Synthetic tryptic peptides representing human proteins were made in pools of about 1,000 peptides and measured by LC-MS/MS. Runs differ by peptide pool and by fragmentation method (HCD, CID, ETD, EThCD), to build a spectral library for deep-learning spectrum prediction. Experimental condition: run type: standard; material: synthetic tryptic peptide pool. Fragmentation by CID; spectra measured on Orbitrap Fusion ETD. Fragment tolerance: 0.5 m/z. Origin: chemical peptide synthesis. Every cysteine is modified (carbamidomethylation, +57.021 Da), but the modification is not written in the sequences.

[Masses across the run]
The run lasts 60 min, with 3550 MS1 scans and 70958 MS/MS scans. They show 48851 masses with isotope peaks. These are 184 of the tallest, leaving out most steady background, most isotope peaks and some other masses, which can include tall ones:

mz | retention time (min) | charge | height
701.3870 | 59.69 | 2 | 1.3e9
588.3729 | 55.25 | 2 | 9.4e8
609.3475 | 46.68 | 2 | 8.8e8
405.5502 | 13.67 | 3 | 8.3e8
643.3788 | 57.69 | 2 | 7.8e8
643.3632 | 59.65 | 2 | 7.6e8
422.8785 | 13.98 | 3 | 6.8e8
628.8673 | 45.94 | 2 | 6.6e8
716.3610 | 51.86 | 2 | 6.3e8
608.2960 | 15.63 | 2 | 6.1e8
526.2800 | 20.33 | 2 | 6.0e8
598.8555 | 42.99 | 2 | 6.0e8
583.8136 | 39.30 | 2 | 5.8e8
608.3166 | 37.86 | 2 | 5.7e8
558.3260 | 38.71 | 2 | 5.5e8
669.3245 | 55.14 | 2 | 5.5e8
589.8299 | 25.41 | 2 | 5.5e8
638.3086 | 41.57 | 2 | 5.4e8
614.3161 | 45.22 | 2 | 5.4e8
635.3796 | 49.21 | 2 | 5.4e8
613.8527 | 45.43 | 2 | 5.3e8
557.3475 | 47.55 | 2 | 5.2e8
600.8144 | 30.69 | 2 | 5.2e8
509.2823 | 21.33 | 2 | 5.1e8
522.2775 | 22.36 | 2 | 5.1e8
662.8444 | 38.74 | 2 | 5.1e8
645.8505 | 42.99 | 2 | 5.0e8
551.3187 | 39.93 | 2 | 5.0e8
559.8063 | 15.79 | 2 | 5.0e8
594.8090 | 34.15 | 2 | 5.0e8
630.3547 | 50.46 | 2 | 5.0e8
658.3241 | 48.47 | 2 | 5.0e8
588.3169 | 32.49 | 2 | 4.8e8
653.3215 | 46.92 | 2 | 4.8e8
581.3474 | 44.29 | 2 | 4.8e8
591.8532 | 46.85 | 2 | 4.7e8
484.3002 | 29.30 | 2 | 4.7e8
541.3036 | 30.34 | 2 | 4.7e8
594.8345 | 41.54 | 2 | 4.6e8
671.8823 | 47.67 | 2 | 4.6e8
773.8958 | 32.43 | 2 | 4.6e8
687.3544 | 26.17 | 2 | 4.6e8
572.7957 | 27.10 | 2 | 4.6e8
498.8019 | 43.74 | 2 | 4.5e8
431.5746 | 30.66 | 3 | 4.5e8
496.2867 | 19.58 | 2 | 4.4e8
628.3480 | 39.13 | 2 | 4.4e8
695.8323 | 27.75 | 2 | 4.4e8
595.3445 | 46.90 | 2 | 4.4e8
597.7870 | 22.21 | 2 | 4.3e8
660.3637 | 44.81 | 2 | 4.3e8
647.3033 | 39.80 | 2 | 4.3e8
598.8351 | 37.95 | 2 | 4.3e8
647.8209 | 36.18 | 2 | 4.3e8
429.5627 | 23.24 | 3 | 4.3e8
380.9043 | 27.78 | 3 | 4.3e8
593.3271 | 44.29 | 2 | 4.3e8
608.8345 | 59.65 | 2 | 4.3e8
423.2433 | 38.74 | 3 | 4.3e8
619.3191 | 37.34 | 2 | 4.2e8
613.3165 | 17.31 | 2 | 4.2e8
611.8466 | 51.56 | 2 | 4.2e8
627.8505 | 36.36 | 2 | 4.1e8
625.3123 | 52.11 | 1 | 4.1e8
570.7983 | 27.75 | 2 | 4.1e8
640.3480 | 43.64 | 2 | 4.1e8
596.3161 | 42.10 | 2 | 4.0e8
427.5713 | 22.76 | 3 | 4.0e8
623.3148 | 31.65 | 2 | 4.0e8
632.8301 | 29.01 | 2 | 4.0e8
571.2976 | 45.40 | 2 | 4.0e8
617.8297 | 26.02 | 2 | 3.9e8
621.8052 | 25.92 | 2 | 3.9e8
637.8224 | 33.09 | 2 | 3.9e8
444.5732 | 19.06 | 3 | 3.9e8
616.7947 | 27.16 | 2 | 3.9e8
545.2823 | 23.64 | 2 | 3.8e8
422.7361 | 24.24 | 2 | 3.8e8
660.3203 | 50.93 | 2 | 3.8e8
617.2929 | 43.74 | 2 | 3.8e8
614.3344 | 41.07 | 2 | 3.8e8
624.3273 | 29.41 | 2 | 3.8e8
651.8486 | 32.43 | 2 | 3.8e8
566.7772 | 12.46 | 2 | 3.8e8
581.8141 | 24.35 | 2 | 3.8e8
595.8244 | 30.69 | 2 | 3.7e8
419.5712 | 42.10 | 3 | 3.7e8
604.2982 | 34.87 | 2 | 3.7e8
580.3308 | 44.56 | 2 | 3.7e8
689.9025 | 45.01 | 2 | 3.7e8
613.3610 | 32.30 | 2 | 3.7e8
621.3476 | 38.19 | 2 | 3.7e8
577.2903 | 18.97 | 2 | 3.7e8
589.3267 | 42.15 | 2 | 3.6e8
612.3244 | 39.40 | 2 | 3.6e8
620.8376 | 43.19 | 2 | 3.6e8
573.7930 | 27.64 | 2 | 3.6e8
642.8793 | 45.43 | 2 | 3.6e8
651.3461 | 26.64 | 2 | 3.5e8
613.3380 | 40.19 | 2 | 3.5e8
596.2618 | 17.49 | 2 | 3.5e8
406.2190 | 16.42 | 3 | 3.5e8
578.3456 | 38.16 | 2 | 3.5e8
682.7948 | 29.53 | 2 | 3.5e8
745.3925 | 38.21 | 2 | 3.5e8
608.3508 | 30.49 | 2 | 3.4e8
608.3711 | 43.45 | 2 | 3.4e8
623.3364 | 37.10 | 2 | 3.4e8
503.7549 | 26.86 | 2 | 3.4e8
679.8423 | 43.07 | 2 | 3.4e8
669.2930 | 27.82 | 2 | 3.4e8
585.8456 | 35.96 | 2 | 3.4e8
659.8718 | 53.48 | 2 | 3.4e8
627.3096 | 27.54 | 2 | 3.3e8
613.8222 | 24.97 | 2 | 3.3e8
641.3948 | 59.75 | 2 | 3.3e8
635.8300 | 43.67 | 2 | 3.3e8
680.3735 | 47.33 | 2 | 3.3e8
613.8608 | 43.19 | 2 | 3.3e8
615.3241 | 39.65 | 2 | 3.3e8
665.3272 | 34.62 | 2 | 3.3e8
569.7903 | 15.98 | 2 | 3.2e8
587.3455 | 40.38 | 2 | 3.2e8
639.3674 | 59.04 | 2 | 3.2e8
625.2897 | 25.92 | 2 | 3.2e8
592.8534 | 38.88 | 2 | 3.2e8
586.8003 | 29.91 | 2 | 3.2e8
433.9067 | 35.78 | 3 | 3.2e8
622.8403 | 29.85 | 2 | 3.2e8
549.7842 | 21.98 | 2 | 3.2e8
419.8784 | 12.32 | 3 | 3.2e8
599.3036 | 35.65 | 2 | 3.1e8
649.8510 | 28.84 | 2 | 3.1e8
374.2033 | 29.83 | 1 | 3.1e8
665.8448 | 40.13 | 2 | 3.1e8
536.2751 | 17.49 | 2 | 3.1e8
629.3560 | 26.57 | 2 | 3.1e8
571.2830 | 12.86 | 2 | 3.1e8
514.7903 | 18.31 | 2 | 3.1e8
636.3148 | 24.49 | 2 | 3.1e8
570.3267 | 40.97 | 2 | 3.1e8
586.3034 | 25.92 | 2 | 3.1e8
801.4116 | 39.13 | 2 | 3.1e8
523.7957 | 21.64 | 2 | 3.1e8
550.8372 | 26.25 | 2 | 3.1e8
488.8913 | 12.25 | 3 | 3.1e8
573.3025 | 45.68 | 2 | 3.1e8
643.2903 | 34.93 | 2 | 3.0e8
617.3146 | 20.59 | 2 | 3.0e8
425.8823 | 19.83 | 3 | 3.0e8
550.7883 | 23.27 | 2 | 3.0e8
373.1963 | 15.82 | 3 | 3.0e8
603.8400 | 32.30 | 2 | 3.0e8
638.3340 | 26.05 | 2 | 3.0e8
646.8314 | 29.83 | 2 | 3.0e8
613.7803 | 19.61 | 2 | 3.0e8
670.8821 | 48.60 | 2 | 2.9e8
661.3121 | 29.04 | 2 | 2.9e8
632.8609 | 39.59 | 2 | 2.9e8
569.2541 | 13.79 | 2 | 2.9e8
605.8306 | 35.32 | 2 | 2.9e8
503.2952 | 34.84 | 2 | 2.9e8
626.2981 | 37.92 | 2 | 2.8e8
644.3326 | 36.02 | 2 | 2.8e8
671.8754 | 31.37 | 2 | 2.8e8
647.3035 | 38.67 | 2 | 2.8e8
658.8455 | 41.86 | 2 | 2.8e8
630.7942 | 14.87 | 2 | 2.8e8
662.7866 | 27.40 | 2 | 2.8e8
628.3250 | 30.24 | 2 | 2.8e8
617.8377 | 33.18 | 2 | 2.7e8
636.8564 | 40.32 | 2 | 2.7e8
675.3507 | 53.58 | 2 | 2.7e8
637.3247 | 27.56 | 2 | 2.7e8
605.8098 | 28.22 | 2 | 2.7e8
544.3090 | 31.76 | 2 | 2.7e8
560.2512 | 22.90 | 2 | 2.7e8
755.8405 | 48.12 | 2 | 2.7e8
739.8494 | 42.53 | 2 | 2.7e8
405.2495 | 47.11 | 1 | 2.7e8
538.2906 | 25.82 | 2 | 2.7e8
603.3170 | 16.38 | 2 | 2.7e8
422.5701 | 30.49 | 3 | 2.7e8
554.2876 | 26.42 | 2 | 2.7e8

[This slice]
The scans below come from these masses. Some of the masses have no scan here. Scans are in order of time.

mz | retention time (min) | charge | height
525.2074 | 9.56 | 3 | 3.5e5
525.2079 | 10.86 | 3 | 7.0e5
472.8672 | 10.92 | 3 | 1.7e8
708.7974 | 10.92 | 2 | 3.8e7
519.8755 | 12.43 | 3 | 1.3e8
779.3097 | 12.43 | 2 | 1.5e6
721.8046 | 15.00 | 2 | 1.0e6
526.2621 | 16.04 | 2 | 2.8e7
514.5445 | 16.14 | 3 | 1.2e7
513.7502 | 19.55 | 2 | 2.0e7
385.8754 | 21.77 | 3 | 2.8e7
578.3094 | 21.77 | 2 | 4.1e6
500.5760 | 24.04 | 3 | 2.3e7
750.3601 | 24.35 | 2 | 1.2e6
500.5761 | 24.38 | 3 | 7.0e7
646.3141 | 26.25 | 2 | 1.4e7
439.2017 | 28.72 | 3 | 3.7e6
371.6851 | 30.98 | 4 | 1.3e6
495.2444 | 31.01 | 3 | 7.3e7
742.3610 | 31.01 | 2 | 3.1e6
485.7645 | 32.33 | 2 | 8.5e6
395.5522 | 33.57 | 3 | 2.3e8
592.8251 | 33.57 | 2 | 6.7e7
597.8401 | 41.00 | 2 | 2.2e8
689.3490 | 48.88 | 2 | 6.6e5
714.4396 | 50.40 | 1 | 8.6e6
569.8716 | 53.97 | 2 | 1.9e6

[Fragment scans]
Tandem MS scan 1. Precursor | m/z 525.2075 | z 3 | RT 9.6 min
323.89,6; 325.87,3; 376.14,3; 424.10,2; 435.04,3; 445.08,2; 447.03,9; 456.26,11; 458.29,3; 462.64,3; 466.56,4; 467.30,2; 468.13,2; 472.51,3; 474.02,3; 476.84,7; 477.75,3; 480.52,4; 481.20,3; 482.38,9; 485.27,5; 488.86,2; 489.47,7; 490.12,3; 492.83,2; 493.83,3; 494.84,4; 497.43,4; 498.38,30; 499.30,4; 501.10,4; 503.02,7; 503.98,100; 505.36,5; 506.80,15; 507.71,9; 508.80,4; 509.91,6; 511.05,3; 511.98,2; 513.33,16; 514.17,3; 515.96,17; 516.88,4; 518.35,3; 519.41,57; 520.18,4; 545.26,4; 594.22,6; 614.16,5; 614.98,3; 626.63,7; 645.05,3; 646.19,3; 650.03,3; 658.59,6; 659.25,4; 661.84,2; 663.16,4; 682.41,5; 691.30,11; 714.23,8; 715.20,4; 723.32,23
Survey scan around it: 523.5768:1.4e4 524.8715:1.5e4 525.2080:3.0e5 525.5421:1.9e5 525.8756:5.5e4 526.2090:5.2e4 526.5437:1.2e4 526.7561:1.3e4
Fragment annotation: {"y3 +YM(+15.99)R": 485.27, "y4 +E": 614.16, "y6 2+ +CH": 456.26, "y10 2+": 723.32, "y10-H2O 2+": 714.23, "b10-H2O 2+": 691.30, "prec-H2O 3+": 519.41}
Leading candidate: KEEM(+15.99)ECHEYM(+15.99)R
P(correct): 0.99
Could also be: none close

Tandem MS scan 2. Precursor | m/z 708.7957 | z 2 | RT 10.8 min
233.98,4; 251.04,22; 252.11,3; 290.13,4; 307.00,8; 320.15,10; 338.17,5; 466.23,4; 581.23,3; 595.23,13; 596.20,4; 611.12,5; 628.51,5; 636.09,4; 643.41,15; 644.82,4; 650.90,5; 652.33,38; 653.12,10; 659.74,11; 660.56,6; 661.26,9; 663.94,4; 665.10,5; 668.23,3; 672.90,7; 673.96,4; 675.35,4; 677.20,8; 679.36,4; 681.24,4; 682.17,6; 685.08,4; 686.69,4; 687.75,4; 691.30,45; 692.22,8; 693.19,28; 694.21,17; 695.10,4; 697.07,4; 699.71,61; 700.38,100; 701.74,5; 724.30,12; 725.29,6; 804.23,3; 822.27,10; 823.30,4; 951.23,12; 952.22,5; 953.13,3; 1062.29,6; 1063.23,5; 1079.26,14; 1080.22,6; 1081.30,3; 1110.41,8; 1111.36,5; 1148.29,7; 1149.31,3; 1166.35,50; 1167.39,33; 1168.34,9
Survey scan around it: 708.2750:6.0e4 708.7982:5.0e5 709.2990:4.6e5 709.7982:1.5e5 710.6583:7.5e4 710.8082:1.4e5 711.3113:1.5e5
Fragment annotation: {"y2 +CK": 307.00, "y5 +PCE": 693.19, "y6 +E": 822.27, "y7 +E": 951.23, "y8 +Q": 1079.26, "y9 +S": 1166.35, "y10 2+ +H": 652.33, "b2 +IH": 251.04, "b3 +S": 338.17, "b4 +Q": 466.23, "b5 +E": 595.23, "b6 +E": 724.30, "b9 +PCE": 1110.41, "y2-NH3": 290.13, "y8-NH3": 1062.29, "y9-H2O": 1148.29, "y10-H2O 2+": 643.41, "b3-H2O": 320.15, "prec-H2O 2+": 699.71, "y5 isotope": 694.21, "b6 isotope": 725.29, "y6 isotope": 823.30, "y7 isotope": 952.22, "y8-NH3 isotope": 1063.23, "y8 isotope": 1080.22, "b9 isotope": 1111.36, "y9 isotope": 1167.39}
Leading candidate: IHSQEEPCECK
P(correct): 0.99
Could also be: none close

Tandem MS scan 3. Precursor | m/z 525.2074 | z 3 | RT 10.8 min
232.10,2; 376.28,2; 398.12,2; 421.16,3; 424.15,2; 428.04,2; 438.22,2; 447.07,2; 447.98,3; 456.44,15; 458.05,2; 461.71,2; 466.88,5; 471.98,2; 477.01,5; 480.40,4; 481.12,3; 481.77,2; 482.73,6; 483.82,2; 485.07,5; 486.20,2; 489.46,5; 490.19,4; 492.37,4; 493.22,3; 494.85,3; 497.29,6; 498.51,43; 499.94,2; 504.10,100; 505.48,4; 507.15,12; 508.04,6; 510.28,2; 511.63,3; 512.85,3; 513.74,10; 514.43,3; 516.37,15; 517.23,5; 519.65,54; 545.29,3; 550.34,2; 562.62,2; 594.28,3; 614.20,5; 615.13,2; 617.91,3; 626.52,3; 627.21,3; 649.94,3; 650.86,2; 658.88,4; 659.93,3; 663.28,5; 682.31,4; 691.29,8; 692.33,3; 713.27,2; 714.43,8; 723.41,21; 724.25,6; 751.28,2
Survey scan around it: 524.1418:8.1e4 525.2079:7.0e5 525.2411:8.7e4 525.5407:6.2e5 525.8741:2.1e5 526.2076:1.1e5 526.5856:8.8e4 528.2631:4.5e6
The same precursor as scan 1. Shared peaks include scan 1's y4, y6 2+ and y10 2+.
Fragment annotation: {"y4": 614.20, "y6 2+ +CH": 456.44, "y10 2+": 723.41, "b5": 663.28, "b4-H2O": 516.37, "y4 isotope": 615.13}
Leading candidate: KEEM(+15.99)ECHEYM(+15.99)R
P(correct): 0.99
Could also be: none close

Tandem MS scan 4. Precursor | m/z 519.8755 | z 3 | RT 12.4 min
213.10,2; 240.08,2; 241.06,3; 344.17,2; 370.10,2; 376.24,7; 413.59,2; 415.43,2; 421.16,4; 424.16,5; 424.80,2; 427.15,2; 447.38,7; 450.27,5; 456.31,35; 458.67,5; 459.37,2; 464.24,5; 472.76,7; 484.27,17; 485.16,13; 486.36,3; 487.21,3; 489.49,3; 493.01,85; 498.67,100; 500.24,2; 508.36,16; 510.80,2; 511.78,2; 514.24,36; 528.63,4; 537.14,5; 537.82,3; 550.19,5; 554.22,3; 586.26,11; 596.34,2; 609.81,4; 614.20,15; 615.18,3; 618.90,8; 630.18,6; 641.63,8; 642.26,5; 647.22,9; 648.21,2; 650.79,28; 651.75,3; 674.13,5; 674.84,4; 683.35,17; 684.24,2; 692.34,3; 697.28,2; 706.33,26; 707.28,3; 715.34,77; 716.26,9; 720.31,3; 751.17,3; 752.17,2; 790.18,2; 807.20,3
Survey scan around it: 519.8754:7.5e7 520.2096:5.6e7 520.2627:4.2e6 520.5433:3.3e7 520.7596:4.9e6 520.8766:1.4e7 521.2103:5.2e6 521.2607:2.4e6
Relative to scan 3, this peptide measures about 16.00 Da lighter. Recurring here: scan 3's y4 and y6 2+. Shifted by that mass, divided by the ion's charge: scan 3's b5 to 647.22, y10 2+ to 715.34.
Fragment annotation: {"y4": 614.20, "y5 +H": 751.17, "y5 2+": 376.24, "y6 2+ +C": 456.31, "y8 2+ +ME": 586.26, "y9 2+ +E": 650.79, "y10 2+ +E": 715.34, "b5": 647.22, "b6 +C": 807.20, "b7 2+ +H": 472.76, "b10 2+ +EYM(+15.99)": 692.34, "y10-H2O 2+": 706.33, "b2-H2O": 240.08, "b10-H2O 2+": 683.35, "prec-H2O 3+": 514.24, "y4 isotope": 615.18, "b5 isotope": 648.21, "y5 isotope": 752.17}
Leading candidate: KEEMECHEYM(+15.99)R
P(correct): 0.99
Could also be: none close

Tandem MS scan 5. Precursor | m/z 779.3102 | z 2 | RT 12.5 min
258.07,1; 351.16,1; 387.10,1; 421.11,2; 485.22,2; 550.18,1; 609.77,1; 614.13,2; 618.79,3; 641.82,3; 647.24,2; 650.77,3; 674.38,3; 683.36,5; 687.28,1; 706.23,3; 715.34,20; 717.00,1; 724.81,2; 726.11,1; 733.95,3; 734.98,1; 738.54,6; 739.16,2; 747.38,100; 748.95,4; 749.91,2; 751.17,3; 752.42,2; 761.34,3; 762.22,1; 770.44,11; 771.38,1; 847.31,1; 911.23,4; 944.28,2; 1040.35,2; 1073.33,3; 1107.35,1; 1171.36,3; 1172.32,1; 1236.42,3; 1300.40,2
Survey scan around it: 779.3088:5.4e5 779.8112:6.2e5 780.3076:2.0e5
Same neutral mass as scan 4, at another charge and at about the same time. Recurring here: scan 4's b5, y4, y5, y9 2+ and y10 2+.
Fragment annotation: {"y3 +YM(+15.99)R": 485.22, "y4 +E": 614.13, "y5 +H": 751.17, "y6 +C": 911.23, "y7 +E": 1040.35, "y8 +M": 1171.36, "y9 +E": 1300.40, "y9 2+": 650.77, "y10 2+ +E": 715.34, "b2 +KE": 258.07, "b3 +E": 387.10, "b5 +ME": 647.24, "b7 +CH": 944.28, "b8 +E": 1073.33, "b9 +Y": 1236.42, "b9 2+": 618.79, "y9-H2O 2+": 641.82, "y10-H2O 2+": 706.23, "prec-H2O 2+": 770.44, "y8 isotope": 1172.32}
Leading candidate: KEEMECHEYM(+15.99)R
P(correct): 0.99
Could also be: none close

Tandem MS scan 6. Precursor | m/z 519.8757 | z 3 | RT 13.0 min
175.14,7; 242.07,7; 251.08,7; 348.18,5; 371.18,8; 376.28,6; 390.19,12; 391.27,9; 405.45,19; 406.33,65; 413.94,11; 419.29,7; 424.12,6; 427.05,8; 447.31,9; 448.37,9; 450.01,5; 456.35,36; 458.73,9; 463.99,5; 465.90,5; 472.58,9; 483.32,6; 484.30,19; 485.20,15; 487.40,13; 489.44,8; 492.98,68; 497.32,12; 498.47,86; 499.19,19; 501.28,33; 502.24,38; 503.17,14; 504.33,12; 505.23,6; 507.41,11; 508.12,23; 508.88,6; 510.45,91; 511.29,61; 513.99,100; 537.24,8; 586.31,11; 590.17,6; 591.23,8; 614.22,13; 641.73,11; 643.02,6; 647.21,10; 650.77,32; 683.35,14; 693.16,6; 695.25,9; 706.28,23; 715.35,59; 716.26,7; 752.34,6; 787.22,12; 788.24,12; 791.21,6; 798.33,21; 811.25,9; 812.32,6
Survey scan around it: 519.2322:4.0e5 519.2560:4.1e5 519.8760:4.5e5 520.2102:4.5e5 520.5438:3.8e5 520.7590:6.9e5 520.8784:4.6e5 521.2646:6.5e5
Same neutral mass as scan 5, at another charge and at about the same time. Recurring here: that scan's b5, y4, y9 2+ and y10 2+.
Fragment annotation: {"y1 +R": 175.14, "y4 +EYM(+15.99)": 614.22, "y5 2+ +H": 376.28, "y6 2+ +C": 456.35, "y8 2+ +ME": 586.31, "y9 2+ +E": 650.77, "y10 2+ +E": 715.35, "b5": 647.21, "b7 2+ +CH": 472.58, "b8 2+ +E": 537.24, "b10-H2O 2+": 683.35, "prec-H2O 3+": 513.99}
Leading candidate: KEEMECHEYM(+15.99)R
P(correct): 0.99
Could also be: none close

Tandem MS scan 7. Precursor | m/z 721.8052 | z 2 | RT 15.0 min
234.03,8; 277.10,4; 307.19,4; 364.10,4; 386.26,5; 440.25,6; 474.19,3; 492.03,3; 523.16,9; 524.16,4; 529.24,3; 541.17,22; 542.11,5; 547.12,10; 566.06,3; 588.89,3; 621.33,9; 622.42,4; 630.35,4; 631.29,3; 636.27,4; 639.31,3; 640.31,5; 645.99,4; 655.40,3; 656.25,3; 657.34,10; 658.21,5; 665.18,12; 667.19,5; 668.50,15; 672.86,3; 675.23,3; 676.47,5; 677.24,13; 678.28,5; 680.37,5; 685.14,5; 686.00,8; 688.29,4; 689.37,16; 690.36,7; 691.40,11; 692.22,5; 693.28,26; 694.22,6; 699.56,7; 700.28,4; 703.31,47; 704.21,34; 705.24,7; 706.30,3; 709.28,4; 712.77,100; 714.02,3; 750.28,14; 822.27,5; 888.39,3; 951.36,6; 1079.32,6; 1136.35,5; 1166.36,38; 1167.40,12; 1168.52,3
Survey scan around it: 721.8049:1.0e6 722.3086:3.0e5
Against scan 2, this peptide measures about 26.02 Da heavier. Recurring here: scan 2's y2, y5, y6, y7, y8 and y9. Shifted by that mass: scan 2's b2 to 277.10, b3 to 364.10, b5 to 621.33, b6 to 750.28, b9 to 1136.35.
Fragment annotation: {"y2 +CK": 307.19, "y5 +PCE": 693.28, "y6 +E": 822.27, "y7 +E": 951.36, "y8 +Q": 1079.32, "y9 +S": 1166.36, "b2 +(+26.02)-IH": 277.10, "b3 +S": 364.10, "b5 +QE": 621.33, "b6 +E": 750.28, "b9 +PCE": 1136.35, "y5-H2O": 675.23, "b4-H2O": 474.19, "prec-H2O 2+": 712.77, "b5 isotope": 622.42, "y5 isotope": 694.22, "y9 isotope": 1167.40}
Leading candidate: (+26.02)-IHSQEEPCECK
P(correct): 0.70
Could also be: none close

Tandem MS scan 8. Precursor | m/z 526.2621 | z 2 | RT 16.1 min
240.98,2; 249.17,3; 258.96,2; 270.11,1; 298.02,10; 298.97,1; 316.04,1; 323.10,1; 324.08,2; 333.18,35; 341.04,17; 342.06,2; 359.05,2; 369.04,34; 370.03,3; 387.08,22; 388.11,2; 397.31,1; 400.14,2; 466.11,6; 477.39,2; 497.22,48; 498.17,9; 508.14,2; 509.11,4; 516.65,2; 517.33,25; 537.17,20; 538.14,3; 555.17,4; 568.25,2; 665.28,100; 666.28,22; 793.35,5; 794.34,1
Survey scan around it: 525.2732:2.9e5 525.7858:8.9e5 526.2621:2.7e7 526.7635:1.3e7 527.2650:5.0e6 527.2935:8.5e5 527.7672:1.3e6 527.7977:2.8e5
Fragment annotation: {"y4": 400.14, "y5 +P": 497.22, "y5 2+": 249.17, "y6 +A": 568.25, "y7 +P": 665.28, "y7 2+": 333.18, "y9 +GA": 793.35, "b3 +EEG": 316.04, "b4 +A": 387.08, "b6 +PA": 555.17, "b2-H2O": 240.98, "b3-H2O": 298.02, "b4-H2O": 369.04, "b5-H2O": 466.11, "b6-H2O": 537.17, "a4": 359.05, "prec-H2O 2+": 517.33, "b4 isotope": 388.11, "y5 isotope": 498.17, "b6-H2O isotope": 538.14, "y7 isotope": 666.28, "y9 isotope": 794.34}
Leading candidate: EEGAPAPPGAR
P(correct): 0.99
Could also be: none close

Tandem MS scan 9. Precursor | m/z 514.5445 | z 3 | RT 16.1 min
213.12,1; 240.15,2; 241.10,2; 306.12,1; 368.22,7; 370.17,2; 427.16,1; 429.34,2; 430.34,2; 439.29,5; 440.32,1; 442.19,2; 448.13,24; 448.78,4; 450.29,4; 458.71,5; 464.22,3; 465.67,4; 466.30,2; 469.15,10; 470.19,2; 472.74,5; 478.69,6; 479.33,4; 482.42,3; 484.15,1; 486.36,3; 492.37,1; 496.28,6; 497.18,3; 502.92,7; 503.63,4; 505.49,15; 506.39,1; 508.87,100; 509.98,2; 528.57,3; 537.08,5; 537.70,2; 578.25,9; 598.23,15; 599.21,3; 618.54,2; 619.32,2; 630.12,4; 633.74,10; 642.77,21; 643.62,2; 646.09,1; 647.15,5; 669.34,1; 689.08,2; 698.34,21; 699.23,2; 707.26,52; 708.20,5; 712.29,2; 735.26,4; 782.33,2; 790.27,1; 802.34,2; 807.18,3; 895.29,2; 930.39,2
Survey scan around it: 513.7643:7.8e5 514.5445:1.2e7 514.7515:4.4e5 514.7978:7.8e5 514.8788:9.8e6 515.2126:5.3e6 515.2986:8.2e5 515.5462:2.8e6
Against scan 4, the neutral mass is about 15.99 Da lighter. Shared peaks include that scan's b5, b6 and b7 2+. Moved by the same mass, divided by the ion's charge: that scan's y4 to 598.23, y5 to 735.26, y5 2+ to 368.22, y6 2+ to 448.13, y8 2+ to 578.25.
Fragment annotation: {"y3 +YMR": 469.15, "y4 +E": 598.23, "y5 +H": 735.26, "y5 2+": 368.22, "y6 2+ +C": 448.13, "y8 2+ +ME": 578.25, "y9 2+ +E": 642.77, "y10 2+ +E": 707.26, "b5": 647.15, "b6 +C": 807.18, "b7 2+ +H": 472.74, "b8 2+ +E": 537.08, "y9-H2O 2+": 633.74, "y10-H2O 2+": 698.34, "b2-NH3": 241.10, "prec-H2O 3+": 508.87, "y3 isotope": 470.19, "y4 isotope": 599.21}
Leading candidate: KEEMECHEYMR
P(correct): 0.99
Could also be: none close

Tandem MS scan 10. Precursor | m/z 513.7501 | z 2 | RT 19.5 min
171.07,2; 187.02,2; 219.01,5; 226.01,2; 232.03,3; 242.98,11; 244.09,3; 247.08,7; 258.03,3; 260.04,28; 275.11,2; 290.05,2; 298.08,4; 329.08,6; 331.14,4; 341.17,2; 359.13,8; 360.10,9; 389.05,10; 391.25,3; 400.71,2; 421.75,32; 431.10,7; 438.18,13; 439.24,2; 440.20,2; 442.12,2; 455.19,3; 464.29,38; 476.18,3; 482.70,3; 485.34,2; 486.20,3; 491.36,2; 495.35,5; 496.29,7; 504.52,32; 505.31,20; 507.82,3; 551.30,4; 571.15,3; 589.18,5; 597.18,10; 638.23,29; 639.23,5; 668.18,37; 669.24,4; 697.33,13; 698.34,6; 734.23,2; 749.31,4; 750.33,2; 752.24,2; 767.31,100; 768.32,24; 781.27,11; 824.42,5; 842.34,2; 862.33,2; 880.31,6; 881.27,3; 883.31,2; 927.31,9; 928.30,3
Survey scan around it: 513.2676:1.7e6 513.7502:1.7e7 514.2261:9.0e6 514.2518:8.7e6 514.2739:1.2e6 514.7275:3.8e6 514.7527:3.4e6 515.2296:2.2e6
Fragment annotation: {"y2 +QK": 275.11, "y3 +Y": 438.18, "y4 +I": 551.30, "y5 +S": 638.23, "y6 +E": 767.31, "y7 +C": 927.31, "y7 2+": 464.29, "b2 +VC": 260.04, "b3 +E": 389.05, "b4 +S": 476.18, "b5 +I": 589.18, "b6 +Y": 752.24, "b7 +Q": 880.31, "y2-NH3": 258.03, "y6-H2O": 749.31, "b2-NH3": 242.98, "b5-H2O": 571.15, "b6-H2O": 734.23, "b7-H2O": 862.33, "a2": 232.03, "prec-H2O 2+": 504.52, "y3 isotope": 439.24, "y5 isotope": 639.23, "y6 isotope": 768.32, "b7 isotope": 881.27, "y7 isotope": 928.30}
Leading candidate: VCESIYQK
P(correct): 0.99
Could also be: none close

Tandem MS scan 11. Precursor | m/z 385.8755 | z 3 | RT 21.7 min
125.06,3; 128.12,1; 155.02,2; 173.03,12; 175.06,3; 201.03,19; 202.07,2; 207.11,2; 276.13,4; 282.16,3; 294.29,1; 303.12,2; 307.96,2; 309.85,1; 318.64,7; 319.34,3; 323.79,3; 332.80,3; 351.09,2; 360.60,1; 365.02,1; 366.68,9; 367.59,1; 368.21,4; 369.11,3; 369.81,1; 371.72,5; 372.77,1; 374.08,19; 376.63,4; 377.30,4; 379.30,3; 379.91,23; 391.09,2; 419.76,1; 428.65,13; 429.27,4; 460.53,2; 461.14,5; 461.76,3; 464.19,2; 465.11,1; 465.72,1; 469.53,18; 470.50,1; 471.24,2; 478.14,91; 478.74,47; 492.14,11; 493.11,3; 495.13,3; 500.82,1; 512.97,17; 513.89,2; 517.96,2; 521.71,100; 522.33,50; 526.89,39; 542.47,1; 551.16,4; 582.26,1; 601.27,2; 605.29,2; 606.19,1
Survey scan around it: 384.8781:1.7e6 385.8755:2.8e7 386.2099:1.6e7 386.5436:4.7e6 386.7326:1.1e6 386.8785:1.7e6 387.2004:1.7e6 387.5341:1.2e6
Fragment annotation: {"y1 +R": 175.06, "y3 +SE": 391.09, "y4 +T": 492.14, "y5 +L": 605.29, "y5 2+": 303.12, "y6 2+ +H": 371.72, "y7 2+ +N": 428.65, "y8 2+ +V": 478.14, "y9 2+ +S": 521.71, "b2 +LS": 201.03, "b5 +VNH": 551.16, "b5 2+": 276.13, "b6 2+ +L": 332.80, "y9-H2O 2+": 512.97, "a2": 173.03, "y3-NH3 or b7-H2O 2+": 374.08, "y8-H2O 2+ or y8-NH3 2+": 469.53, "prec-H2O 3+": 379.91, "y4 isotope": 493.11, "y5 isotope": 606.19}
Leading candidate: LSVNHLTSER
P(correct): 0.99
Could also be: none close

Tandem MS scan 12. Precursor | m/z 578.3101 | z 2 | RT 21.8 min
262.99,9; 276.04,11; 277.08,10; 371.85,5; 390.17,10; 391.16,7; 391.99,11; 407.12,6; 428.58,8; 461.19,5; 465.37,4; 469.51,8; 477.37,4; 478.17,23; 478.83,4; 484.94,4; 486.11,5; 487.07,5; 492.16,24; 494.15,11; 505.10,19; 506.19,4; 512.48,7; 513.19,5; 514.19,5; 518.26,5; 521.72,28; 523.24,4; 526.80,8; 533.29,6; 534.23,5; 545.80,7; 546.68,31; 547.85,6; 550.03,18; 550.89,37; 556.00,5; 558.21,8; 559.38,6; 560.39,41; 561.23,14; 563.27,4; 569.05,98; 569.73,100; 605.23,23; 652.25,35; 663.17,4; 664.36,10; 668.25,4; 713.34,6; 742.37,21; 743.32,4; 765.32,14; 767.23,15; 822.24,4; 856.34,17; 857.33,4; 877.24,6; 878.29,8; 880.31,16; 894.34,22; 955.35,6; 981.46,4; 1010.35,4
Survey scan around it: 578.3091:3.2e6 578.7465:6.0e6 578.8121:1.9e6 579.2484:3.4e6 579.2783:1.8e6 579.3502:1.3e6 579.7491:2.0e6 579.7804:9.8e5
The same neutral mass as scan 11, at another charge and at about the same time. Shared peaks include that scan's b5 2+, y3, y4, y5, y7 2+, y8 2+ and y9 2+.
Fragment annotation: {"y3 +SER": 391.16, "y4 +T": 492.16, "y5 +L": 605.23, "y6 +H": 742.37, "y7 +N": 856.34, "y7 2+": 428.58, "y8 +V": 955.35, "y8 2+": 478.17, "y9 2+ +S": 521.72, "b5 2+": 276.04, "b6 +L": 664.36, "b7 +T": 765.32, "b9 +SE": 981.46, "b5-H2O": 533.29, "a5": 523.24, "prec-H2O 2+": 569.05, "y6 isotope": 743.32, "y7 isotope": 857.33}
Leading candidate: LSVNHLTSER
P(correct): 0.99
Could also be: none close

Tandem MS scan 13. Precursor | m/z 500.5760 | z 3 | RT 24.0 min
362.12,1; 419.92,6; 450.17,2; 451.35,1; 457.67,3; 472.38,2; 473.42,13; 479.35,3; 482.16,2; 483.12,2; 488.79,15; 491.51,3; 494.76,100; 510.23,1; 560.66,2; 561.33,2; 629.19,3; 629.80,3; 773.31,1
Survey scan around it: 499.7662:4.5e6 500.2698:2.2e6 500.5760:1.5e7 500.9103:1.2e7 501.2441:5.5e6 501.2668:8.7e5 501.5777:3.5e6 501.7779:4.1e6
Fragment annotation: {"y8 2+": 560.66, "y9 2+ +H": 629.19, "y10 3+ +I": 457.67, "prec-H2O 3+": 494.76}
Leading candidate: EIHTYM(+15.99)KMFQR
P(correct): 0.60
Could also be: EIHTYMKM(+15.99)FQR (prob. 0.30)
These differ only in where the modification sits.

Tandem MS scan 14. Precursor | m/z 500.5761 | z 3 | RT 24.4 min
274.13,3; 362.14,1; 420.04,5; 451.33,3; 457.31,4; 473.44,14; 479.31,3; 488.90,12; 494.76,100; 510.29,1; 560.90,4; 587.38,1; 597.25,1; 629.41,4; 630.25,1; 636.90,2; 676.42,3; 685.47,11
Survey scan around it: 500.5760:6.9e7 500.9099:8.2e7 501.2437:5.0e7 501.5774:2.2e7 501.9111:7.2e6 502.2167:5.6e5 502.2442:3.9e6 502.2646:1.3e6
Fragment annotation: {"y4": 597.25, "y8 2+": 560.90, "y9 2+ +H": 629.41, "prec-H2O 3+": 494.76}
Leading candidate: EIHTYMKM(+15.99)FQR
P(correct): 0.90
Could also be: EIHTYM(+15.99)KMFQR (prob. 0.10)
These differ only in where the modification sits.

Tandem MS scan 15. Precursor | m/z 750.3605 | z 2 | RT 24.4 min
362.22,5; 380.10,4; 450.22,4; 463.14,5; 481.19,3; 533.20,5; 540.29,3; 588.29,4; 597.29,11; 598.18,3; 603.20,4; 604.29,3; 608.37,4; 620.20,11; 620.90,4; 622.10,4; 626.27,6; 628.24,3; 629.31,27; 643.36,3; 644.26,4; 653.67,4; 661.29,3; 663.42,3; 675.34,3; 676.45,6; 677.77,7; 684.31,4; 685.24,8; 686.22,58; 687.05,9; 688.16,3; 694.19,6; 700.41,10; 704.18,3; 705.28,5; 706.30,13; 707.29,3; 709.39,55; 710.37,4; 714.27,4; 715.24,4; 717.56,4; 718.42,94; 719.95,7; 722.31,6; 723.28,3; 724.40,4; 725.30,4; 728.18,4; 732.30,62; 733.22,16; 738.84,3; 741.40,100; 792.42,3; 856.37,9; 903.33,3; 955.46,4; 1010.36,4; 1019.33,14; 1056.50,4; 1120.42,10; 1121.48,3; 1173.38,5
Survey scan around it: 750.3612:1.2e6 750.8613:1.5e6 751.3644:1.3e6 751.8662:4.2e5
Fragment annotation: {"y3 +FQR": 450.22, "y4 +M(+15.99)": 597.29, "y6 +MK": 856.37, "y7 +Y": 1019.33, "y8 +T": 1120.42, "y9 2+ +H": 629.31, "y10 2+ +I": 686.22, "b3 +EIH": 380.10, "b4 +T": 481.19, "b5 +Y": 644.26, "b7 +MK": 903.33, "y9-H2O 2+": 620.20, "b3-H2O": 362.22, "b4-H2O": 463.14, "b5-H2O": 626.27, "prec-H2O 2+": 741.40, "y4 isotope": 598.18, "y8 isotope": 1121.48}
Leading candidate: EIHTYMKM(+15.99)FQR
P(correct): 0.99
Could also be: none close

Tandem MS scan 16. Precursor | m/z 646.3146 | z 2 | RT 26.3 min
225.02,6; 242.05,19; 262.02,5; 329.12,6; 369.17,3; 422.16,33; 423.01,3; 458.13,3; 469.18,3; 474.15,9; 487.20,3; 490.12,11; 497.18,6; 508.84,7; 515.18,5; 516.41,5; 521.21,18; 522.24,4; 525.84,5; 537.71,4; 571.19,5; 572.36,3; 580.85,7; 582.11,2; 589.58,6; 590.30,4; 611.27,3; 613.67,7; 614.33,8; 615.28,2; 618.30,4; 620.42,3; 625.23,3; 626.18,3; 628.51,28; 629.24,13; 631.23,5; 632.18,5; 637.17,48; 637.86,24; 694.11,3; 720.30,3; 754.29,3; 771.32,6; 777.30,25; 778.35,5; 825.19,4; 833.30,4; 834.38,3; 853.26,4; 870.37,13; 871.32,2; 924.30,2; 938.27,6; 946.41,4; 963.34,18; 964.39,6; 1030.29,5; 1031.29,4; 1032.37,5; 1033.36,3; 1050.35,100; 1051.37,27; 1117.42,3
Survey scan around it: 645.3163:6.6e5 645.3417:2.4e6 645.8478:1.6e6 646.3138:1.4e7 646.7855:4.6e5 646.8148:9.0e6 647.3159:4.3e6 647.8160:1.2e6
Fragment annotation: {"y2 +SR": 262.02, "y3 +C": 422.16, "y4 +V": 521.21, "y6 +QQ": 777.30, "y7 +W": 963.34, "y8 +S": 1050.35, "b2 +LQ": 242.05, "b3 +S": 329.12, "b4 +W": 515.18, "b6 +QQ": 771.32, "b7 +V": 870.37, "b9 +CS": 1117.42, "y5-H2O": 631.23, "y7-NH3": 946.41, "y8-H2O": 1032.37, "b2-NH3": 225.02, "b4-H2O": 497.18, "b5-H2O": 625.23, "b6-NH3": 754.29, "a4": 487.20, "prec-H2O 2+": 637.17, "y3 isotope": 423.01, "y4 isotope": 522.24, "y6 isotope": 778.35, "b7 isotope": 871.32, "y7 isotope": 964.39, "y8 isotope": 1051.37}
Leading candidate: LQSWQQVCSR
P(correct): 0.99
Could also be: none close

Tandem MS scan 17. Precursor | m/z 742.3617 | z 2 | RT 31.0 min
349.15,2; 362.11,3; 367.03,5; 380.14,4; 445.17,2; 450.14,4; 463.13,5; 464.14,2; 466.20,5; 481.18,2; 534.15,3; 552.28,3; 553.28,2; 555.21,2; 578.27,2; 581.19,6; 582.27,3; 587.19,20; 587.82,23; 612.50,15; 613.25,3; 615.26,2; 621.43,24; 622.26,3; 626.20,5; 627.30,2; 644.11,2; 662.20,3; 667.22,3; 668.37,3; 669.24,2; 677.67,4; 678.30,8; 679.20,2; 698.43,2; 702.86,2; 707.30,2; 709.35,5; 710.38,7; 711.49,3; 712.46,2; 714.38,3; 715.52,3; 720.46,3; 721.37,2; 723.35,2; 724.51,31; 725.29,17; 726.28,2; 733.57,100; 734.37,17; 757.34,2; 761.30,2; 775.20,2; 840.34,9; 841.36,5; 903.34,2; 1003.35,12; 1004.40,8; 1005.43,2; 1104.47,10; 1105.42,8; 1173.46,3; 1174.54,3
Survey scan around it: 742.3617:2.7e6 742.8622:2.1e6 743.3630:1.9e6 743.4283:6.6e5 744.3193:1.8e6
Compared with scan 15, this peptide measures about 16.00 Da lighter. The peaks in common include that scan's b3, b4, b5, b7 and y3. Moved by the same mass, divided by the ion's charge: scan 15's y4 to 581.19, y6 to 840.34, y7 to 1003.35, y8 to 1104.47, y9 2+ to 621.43.
Fragment annotation: {"y3 +FQR": 450.14, "y4 +M": 581.19, "y5 +K": 709.35, "y6 +M": 840.34, "y7 +Y": 1003.35, "y8 +T": 1104.47, "y9 2+ +H": 621.43, "b3 +EIH": 380.14, "b4 +T": 481.18, "b5 +Y": 644.11, "b6 +M": 775.20, "b7 +K": 903.34, "y9-H2O 2+": 612.50, "b3-H2O": 362.11, "b4-H2O": 463.13, "b5-H2O": 626.20, "prec-H2O 2+": 733.57, "b5-H2O isotope": 627.30, "y6 isotope": 841.36, "y7 isotope": 1004.40, "y8 isotope": 1105.42}
Leading candidate: EIHTYMKMFQR
P(correct): 0.99
Could also be: none close

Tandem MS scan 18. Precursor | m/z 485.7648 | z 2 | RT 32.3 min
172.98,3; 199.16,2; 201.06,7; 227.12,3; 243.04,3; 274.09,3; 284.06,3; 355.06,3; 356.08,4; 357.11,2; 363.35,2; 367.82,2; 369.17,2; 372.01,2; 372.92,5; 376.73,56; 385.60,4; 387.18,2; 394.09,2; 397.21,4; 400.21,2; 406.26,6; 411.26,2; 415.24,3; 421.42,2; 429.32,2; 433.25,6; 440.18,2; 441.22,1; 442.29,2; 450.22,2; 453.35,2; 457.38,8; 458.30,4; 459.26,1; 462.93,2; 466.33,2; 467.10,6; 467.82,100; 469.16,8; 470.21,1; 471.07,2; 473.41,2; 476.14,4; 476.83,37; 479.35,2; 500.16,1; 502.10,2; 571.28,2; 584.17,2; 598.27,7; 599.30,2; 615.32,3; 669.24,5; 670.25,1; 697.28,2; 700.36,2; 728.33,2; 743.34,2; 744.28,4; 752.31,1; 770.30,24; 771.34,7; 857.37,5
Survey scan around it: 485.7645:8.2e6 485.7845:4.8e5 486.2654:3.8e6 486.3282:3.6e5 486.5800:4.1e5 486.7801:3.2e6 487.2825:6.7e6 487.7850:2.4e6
Fragment annotation: {"y2 +HS": 243.04, "y3 +L": 356.08, "y4 +I": 469.16, "y5 +E": 598.27, "y6 +A": 669.24, "y7 +T": 770.30, "y7 2+": 385.60, "y8 +S": 857.37, "b2 +IS": 201.06, "b6": 615.32, "b7 +L": 728.33, "y7-H2O 2+": 376.73, "b3-H2O": 284.06, "b4-H2O": 355.06, "a2": 172.98, "a3": 274.09, "prec-H2O 2+": 476.83, "y4 isotope": 470.21, "y5 isotope": 599.30, "y6 isotope": 670.25, "y7 isotope": 771.34}
Leading candidate: ISTAEILHS
P(correct): 0.99
Could also be: none close

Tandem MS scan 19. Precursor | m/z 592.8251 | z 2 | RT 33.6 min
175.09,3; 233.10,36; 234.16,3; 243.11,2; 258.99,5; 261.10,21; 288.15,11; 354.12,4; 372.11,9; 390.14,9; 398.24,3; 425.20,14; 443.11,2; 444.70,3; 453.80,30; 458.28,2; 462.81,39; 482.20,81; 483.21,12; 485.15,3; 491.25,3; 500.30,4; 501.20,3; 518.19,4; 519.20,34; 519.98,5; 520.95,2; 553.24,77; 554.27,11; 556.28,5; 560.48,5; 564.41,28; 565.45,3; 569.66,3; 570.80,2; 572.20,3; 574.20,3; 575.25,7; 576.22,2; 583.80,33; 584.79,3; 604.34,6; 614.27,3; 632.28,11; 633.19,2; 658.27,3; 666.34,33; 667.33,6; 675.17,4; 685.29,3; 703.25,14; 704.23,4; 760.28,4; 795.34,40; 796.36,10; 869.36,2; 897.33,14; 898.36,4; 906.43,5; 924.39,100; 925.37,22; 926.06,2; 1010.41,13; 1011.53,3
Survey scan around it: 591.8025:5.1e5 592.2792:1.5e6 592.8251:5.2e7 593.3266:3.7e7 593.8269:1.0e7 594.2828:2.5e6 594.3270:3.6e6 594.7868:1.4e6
Fragment annotation: {"y1 +R": 175.09, "y2 +I": 288.15, "y3 +H": 425.20, "y4 +G": 482.20, "y5 +A": 553.24, "y6 +L": 666.34, "y7 +E": 795.34, "y7 2+": 398.24, "y8 +E": 924.39, "y8 2+": 462.81, "b2 +FI": 261.10, "b3 +E": 390.14, "b4 +E": 519.20, "b5 +L": 632.28, "b6 +A": 703.25, "b7 +G": 760.28, "b8 +H": 897.33, "b9 +I": 1010.41, "y8-H2O": 906.43, "y8-H2O 2+": 453.80, "b2-H2O": 243.11, "b3-H2O": 372.11, "b5-H2O": 614.27, "b6-H2O": 685.29, "a2": 233.10, "a4": 491.25, "a8": 869.36, "prec-H2O 2+": 583.80, "y4 isotope": 483.21, "y5 isotope": 554.27, "b5 isotope": 633.19, "y6 isotope": 667.33, "b6 isotope": 704.23, "y7 isotope": 796.36, "b8 isotope": 898.36, "y8 isotope": 925.37, "b9 isotope": 1011.53}
Leading candidate: FIEELAGHIR
P(correct): 0.99
Could also be: none close

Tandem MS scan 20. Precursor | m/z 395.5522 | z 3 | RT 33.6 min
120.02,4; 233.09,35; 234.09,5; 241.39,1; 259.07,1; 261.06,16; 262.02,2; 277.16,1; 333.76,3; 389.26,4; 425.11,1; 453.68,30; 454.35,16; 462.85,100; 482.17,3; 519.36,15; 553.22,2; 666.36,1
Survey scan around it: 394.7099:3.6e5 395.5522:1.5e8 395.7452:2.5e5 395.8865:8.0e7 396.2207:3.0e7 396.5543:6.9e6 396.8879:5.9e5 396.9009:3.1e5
The same neutral mass as scan 19, in a different charge state and at about the same time. Shared peaks include that scan's b2, y4, y5, y6 and y8 2+.
Fragment annotation: {"y4": 482.17, "y5 +A": 553.22, "y6 +L": 666.36, "y6 2+": 333.76, "y8 2+ +EE": 462.85, "y9 2+ +I": 519.36, "b2 +FI": 261.06, "y7-H2O 2+": 389.26, "y8-H2O 2+": 453.68, "y8-NH3 2+": 454.35, "a2": 233.09}
Leading candidate: FIEELAGHIR
P(correct): 0.99
Could also be: none close

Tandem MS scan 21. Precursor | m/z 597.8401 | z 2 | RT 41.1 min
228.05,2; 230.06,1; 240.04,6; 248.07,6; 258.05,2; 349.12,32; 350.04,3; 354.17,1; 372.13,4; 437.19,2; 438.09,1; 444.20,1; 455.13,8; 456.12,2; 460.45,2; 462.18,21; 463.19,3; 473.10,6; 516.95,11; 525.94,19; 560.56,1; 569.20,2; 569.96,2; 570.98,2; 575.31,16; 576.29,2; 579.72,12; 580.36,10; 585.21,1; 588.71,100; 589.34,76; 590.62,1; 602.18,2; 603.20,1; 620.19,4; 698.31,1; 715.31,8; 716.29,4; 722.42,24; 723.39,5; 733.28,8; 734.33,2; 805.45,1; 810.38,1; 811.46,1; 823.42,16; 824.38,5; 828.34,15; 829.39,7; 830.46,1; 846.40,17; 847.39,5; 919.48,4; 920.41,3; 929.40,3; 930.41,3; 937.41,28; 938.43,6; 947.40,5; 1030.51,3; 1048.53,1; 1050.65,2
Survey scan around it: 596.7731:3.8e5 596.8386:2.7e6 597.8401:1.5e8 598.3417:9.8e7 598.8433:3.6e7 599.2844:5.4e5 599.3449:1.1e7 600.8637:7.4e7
Fragment annotation: {"y2 +TK": 248.07, "y3 +T": 349.12, "y4 +L": 462.18, "y5 +L": 575.31, "y6 +F": 722.42, "y7 +T": 823.42, "y8 +N": 937.41, "y9 +I": 1050.65, "y9 2+": 525.94, "y10 2+ +S": 569.20, "b3 +GSI": 258.05, "b4 +N": 372.13, "b5 +T": 473.10, "b6 +F": 620.19, "b7 +L": 733.28, "b8 +L": 846.40, "b9 +T": 947.40, "b10 +T": 1048.53, "y9-H2O 2+": 516.95, "b3-H2O": 240.04, "b5-H2O": 455.13, "b6-H2O": 602.18, "b7-H2O": 715.31, "b8-H2O": 828.34, "b9-H2O": 929.40, "b10-H2O": 1030.51, "prec-H2O 2+": 588.71, "y3 isotope": 350.04, "y4 isotope": 463.19, "y5 isotope": 576.29, "y6 isotope": 723.39, "b7 isotope": 734.33, "y7 isotope": 824.38, "b8 isotope": 847.39, "y8 isotope": 938.43}
Leading candidate: GSINTFLLTTK
P(correct): 0.99
Could also be: none close

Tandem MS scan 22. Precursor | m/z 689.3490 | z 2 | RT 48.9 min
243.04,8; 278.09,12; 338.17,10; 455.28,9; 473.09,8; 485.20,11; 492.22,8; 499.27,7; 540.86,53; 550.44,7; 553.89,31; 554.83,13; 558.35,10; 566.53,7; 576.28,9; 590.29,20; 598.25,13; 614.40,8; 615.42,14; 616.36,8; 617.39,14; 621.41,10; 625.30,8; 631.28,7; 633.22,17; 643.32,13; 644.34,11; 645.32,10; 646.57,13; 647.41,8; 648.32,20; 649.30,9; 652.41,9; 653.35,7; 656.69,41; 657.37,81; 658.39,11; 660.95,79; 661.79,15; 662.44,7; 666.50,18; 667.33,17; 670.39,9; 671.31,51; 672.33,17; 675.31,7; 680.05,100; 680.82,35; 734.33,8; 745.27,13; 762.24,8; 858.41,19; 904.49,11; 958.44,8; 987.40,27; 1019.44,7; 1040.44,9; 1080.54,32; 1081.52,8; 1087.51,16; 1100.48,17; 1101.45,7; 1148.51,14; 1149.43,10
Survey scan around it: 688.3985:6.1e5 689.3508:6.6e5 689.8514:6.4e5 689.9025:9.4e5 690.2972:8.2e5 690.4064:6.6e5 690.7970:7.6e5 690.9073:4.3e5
Fragment annotation: {"y2 +YR": 338.17, "y3 +F": 485.20, "y4 +L": 598.25, "y5 +M(+15.99)": 745.27, "y6 +L": 858.41, "y7 +E": 987.40, "y8 +I": 1100.48, "b2 +YN": 278.09, "b5 +IEL": 633.22, "b8 +M(+15.99)LF": 1040.44, "b6-H2O": 762.24, "a4": 492.22, "prec-H2O 2+": 680.05, "y8 isotope": 1101.45}
Leading candidate: YNIELM(+15.99)LFYR
P(correct): 0.99
Could also be: none close

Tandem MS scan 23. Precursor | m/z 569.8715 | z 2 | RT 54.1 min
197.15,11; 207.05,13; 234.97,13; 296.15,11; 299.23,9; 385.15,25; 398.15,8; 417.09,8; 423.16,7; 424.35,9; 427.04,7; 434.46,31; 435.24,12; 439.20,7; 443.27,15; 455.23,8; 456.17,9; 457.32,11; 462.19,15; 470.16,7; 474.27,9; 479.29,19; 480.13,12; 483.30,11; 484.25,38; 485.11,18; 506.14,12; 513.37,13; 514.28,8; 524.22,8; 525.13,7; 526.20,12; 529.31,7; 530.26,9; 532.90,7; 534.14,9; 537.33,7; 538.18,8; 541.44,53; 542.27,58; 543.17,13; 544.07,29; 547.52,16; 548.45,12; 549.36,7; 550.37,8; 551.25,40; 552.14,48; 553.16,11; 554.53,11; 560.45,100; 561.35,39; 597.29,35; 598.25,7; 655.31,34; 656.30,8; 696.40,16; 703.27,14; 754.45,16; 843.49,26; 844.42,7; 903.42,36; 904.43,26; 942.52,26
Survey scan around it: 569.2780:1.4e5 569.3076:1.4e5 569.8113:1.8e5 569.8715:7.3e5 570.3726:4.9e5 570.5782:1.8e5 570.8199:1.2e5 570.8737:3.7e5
Fragment annotation: {"y3 +PLR": 385.15, "y4 +V": 484.25, "y5 +L": 597.29, "y5 2+": 299.23, "y6 +V": 696.40, "y7 +F": 843.49, "y8 +V": 942.52, "b2 +PV": 197.15, "b3 +V": 296.15, "b4 +F": 443.27, "b5 +V": 542.27, "b6 +L": 655.31, "b7 +V": 754.45, "b5-H2O": 524.22, "prec-H2O 2+": 560.45, "b5 isotope": 543.17, "y5 isotope": 598.25, "b6 isotope": 656.30, "y7 isotope": 844.42}
Leading candidate: PVVFVLVPLR
P(correct): 0.99
Could also be: none close

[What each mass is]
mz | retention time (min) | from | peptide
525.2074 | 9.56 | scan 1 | KEEM(+15.99)ECHEYM(+15.99)R
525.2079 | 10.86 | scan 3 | KEEM(+15.99)ECHEYM(+15.99)R
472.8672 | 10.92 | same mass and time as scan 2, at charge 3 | IHSQEEPCECK
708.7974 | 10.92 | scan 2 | IHSQEEPCECK
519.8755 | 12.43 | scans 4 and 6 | KEEMECHEYM(+15.99)R
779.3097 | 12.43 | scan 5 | KEEMECHEYM(+15.99)R
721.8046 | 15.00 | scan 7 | (+26.02)-IHSQEEPCECK (uncertain)
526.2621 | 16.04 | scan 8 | EEGAPAPPGAR
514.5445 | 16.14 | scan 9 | KEEMECHEYMR
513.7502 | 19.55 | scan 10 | VCESIYQK
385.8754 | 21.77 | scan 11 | LSVNHLTSER
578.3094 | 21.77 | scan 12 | LSVNHLTSER
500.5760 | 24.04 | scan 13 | EIHTYM(+15.99)KMFQR (site uncertain)
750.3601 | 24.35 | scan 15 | EIHTYMKM(+15.99)FQR
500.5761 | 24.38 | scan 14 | EIHTYMKM(+15.99)FQR (site uncertain)
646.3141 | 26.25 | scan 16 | LQSWQQVCSR
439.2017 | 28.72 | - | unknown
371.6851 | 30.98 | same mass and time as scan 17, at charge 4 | EIHTYMKMFQR
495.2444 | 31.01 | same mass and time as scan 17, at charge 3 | EIHTYMKMFQR
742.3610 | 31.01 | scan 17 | EIHTYMKMFQR
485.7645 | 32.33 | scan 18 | ISTAEILHS
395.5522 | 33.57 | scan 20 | FIEELAGHIR
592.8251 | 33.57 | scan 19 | FIEELAGHIR
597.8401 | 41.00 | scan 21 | GSINTFLLTTK
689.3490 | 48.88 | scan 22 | YNIELM(+15.99)LFYR
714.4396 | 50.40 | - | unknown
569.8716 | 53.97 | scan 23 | PVVFVLVPLR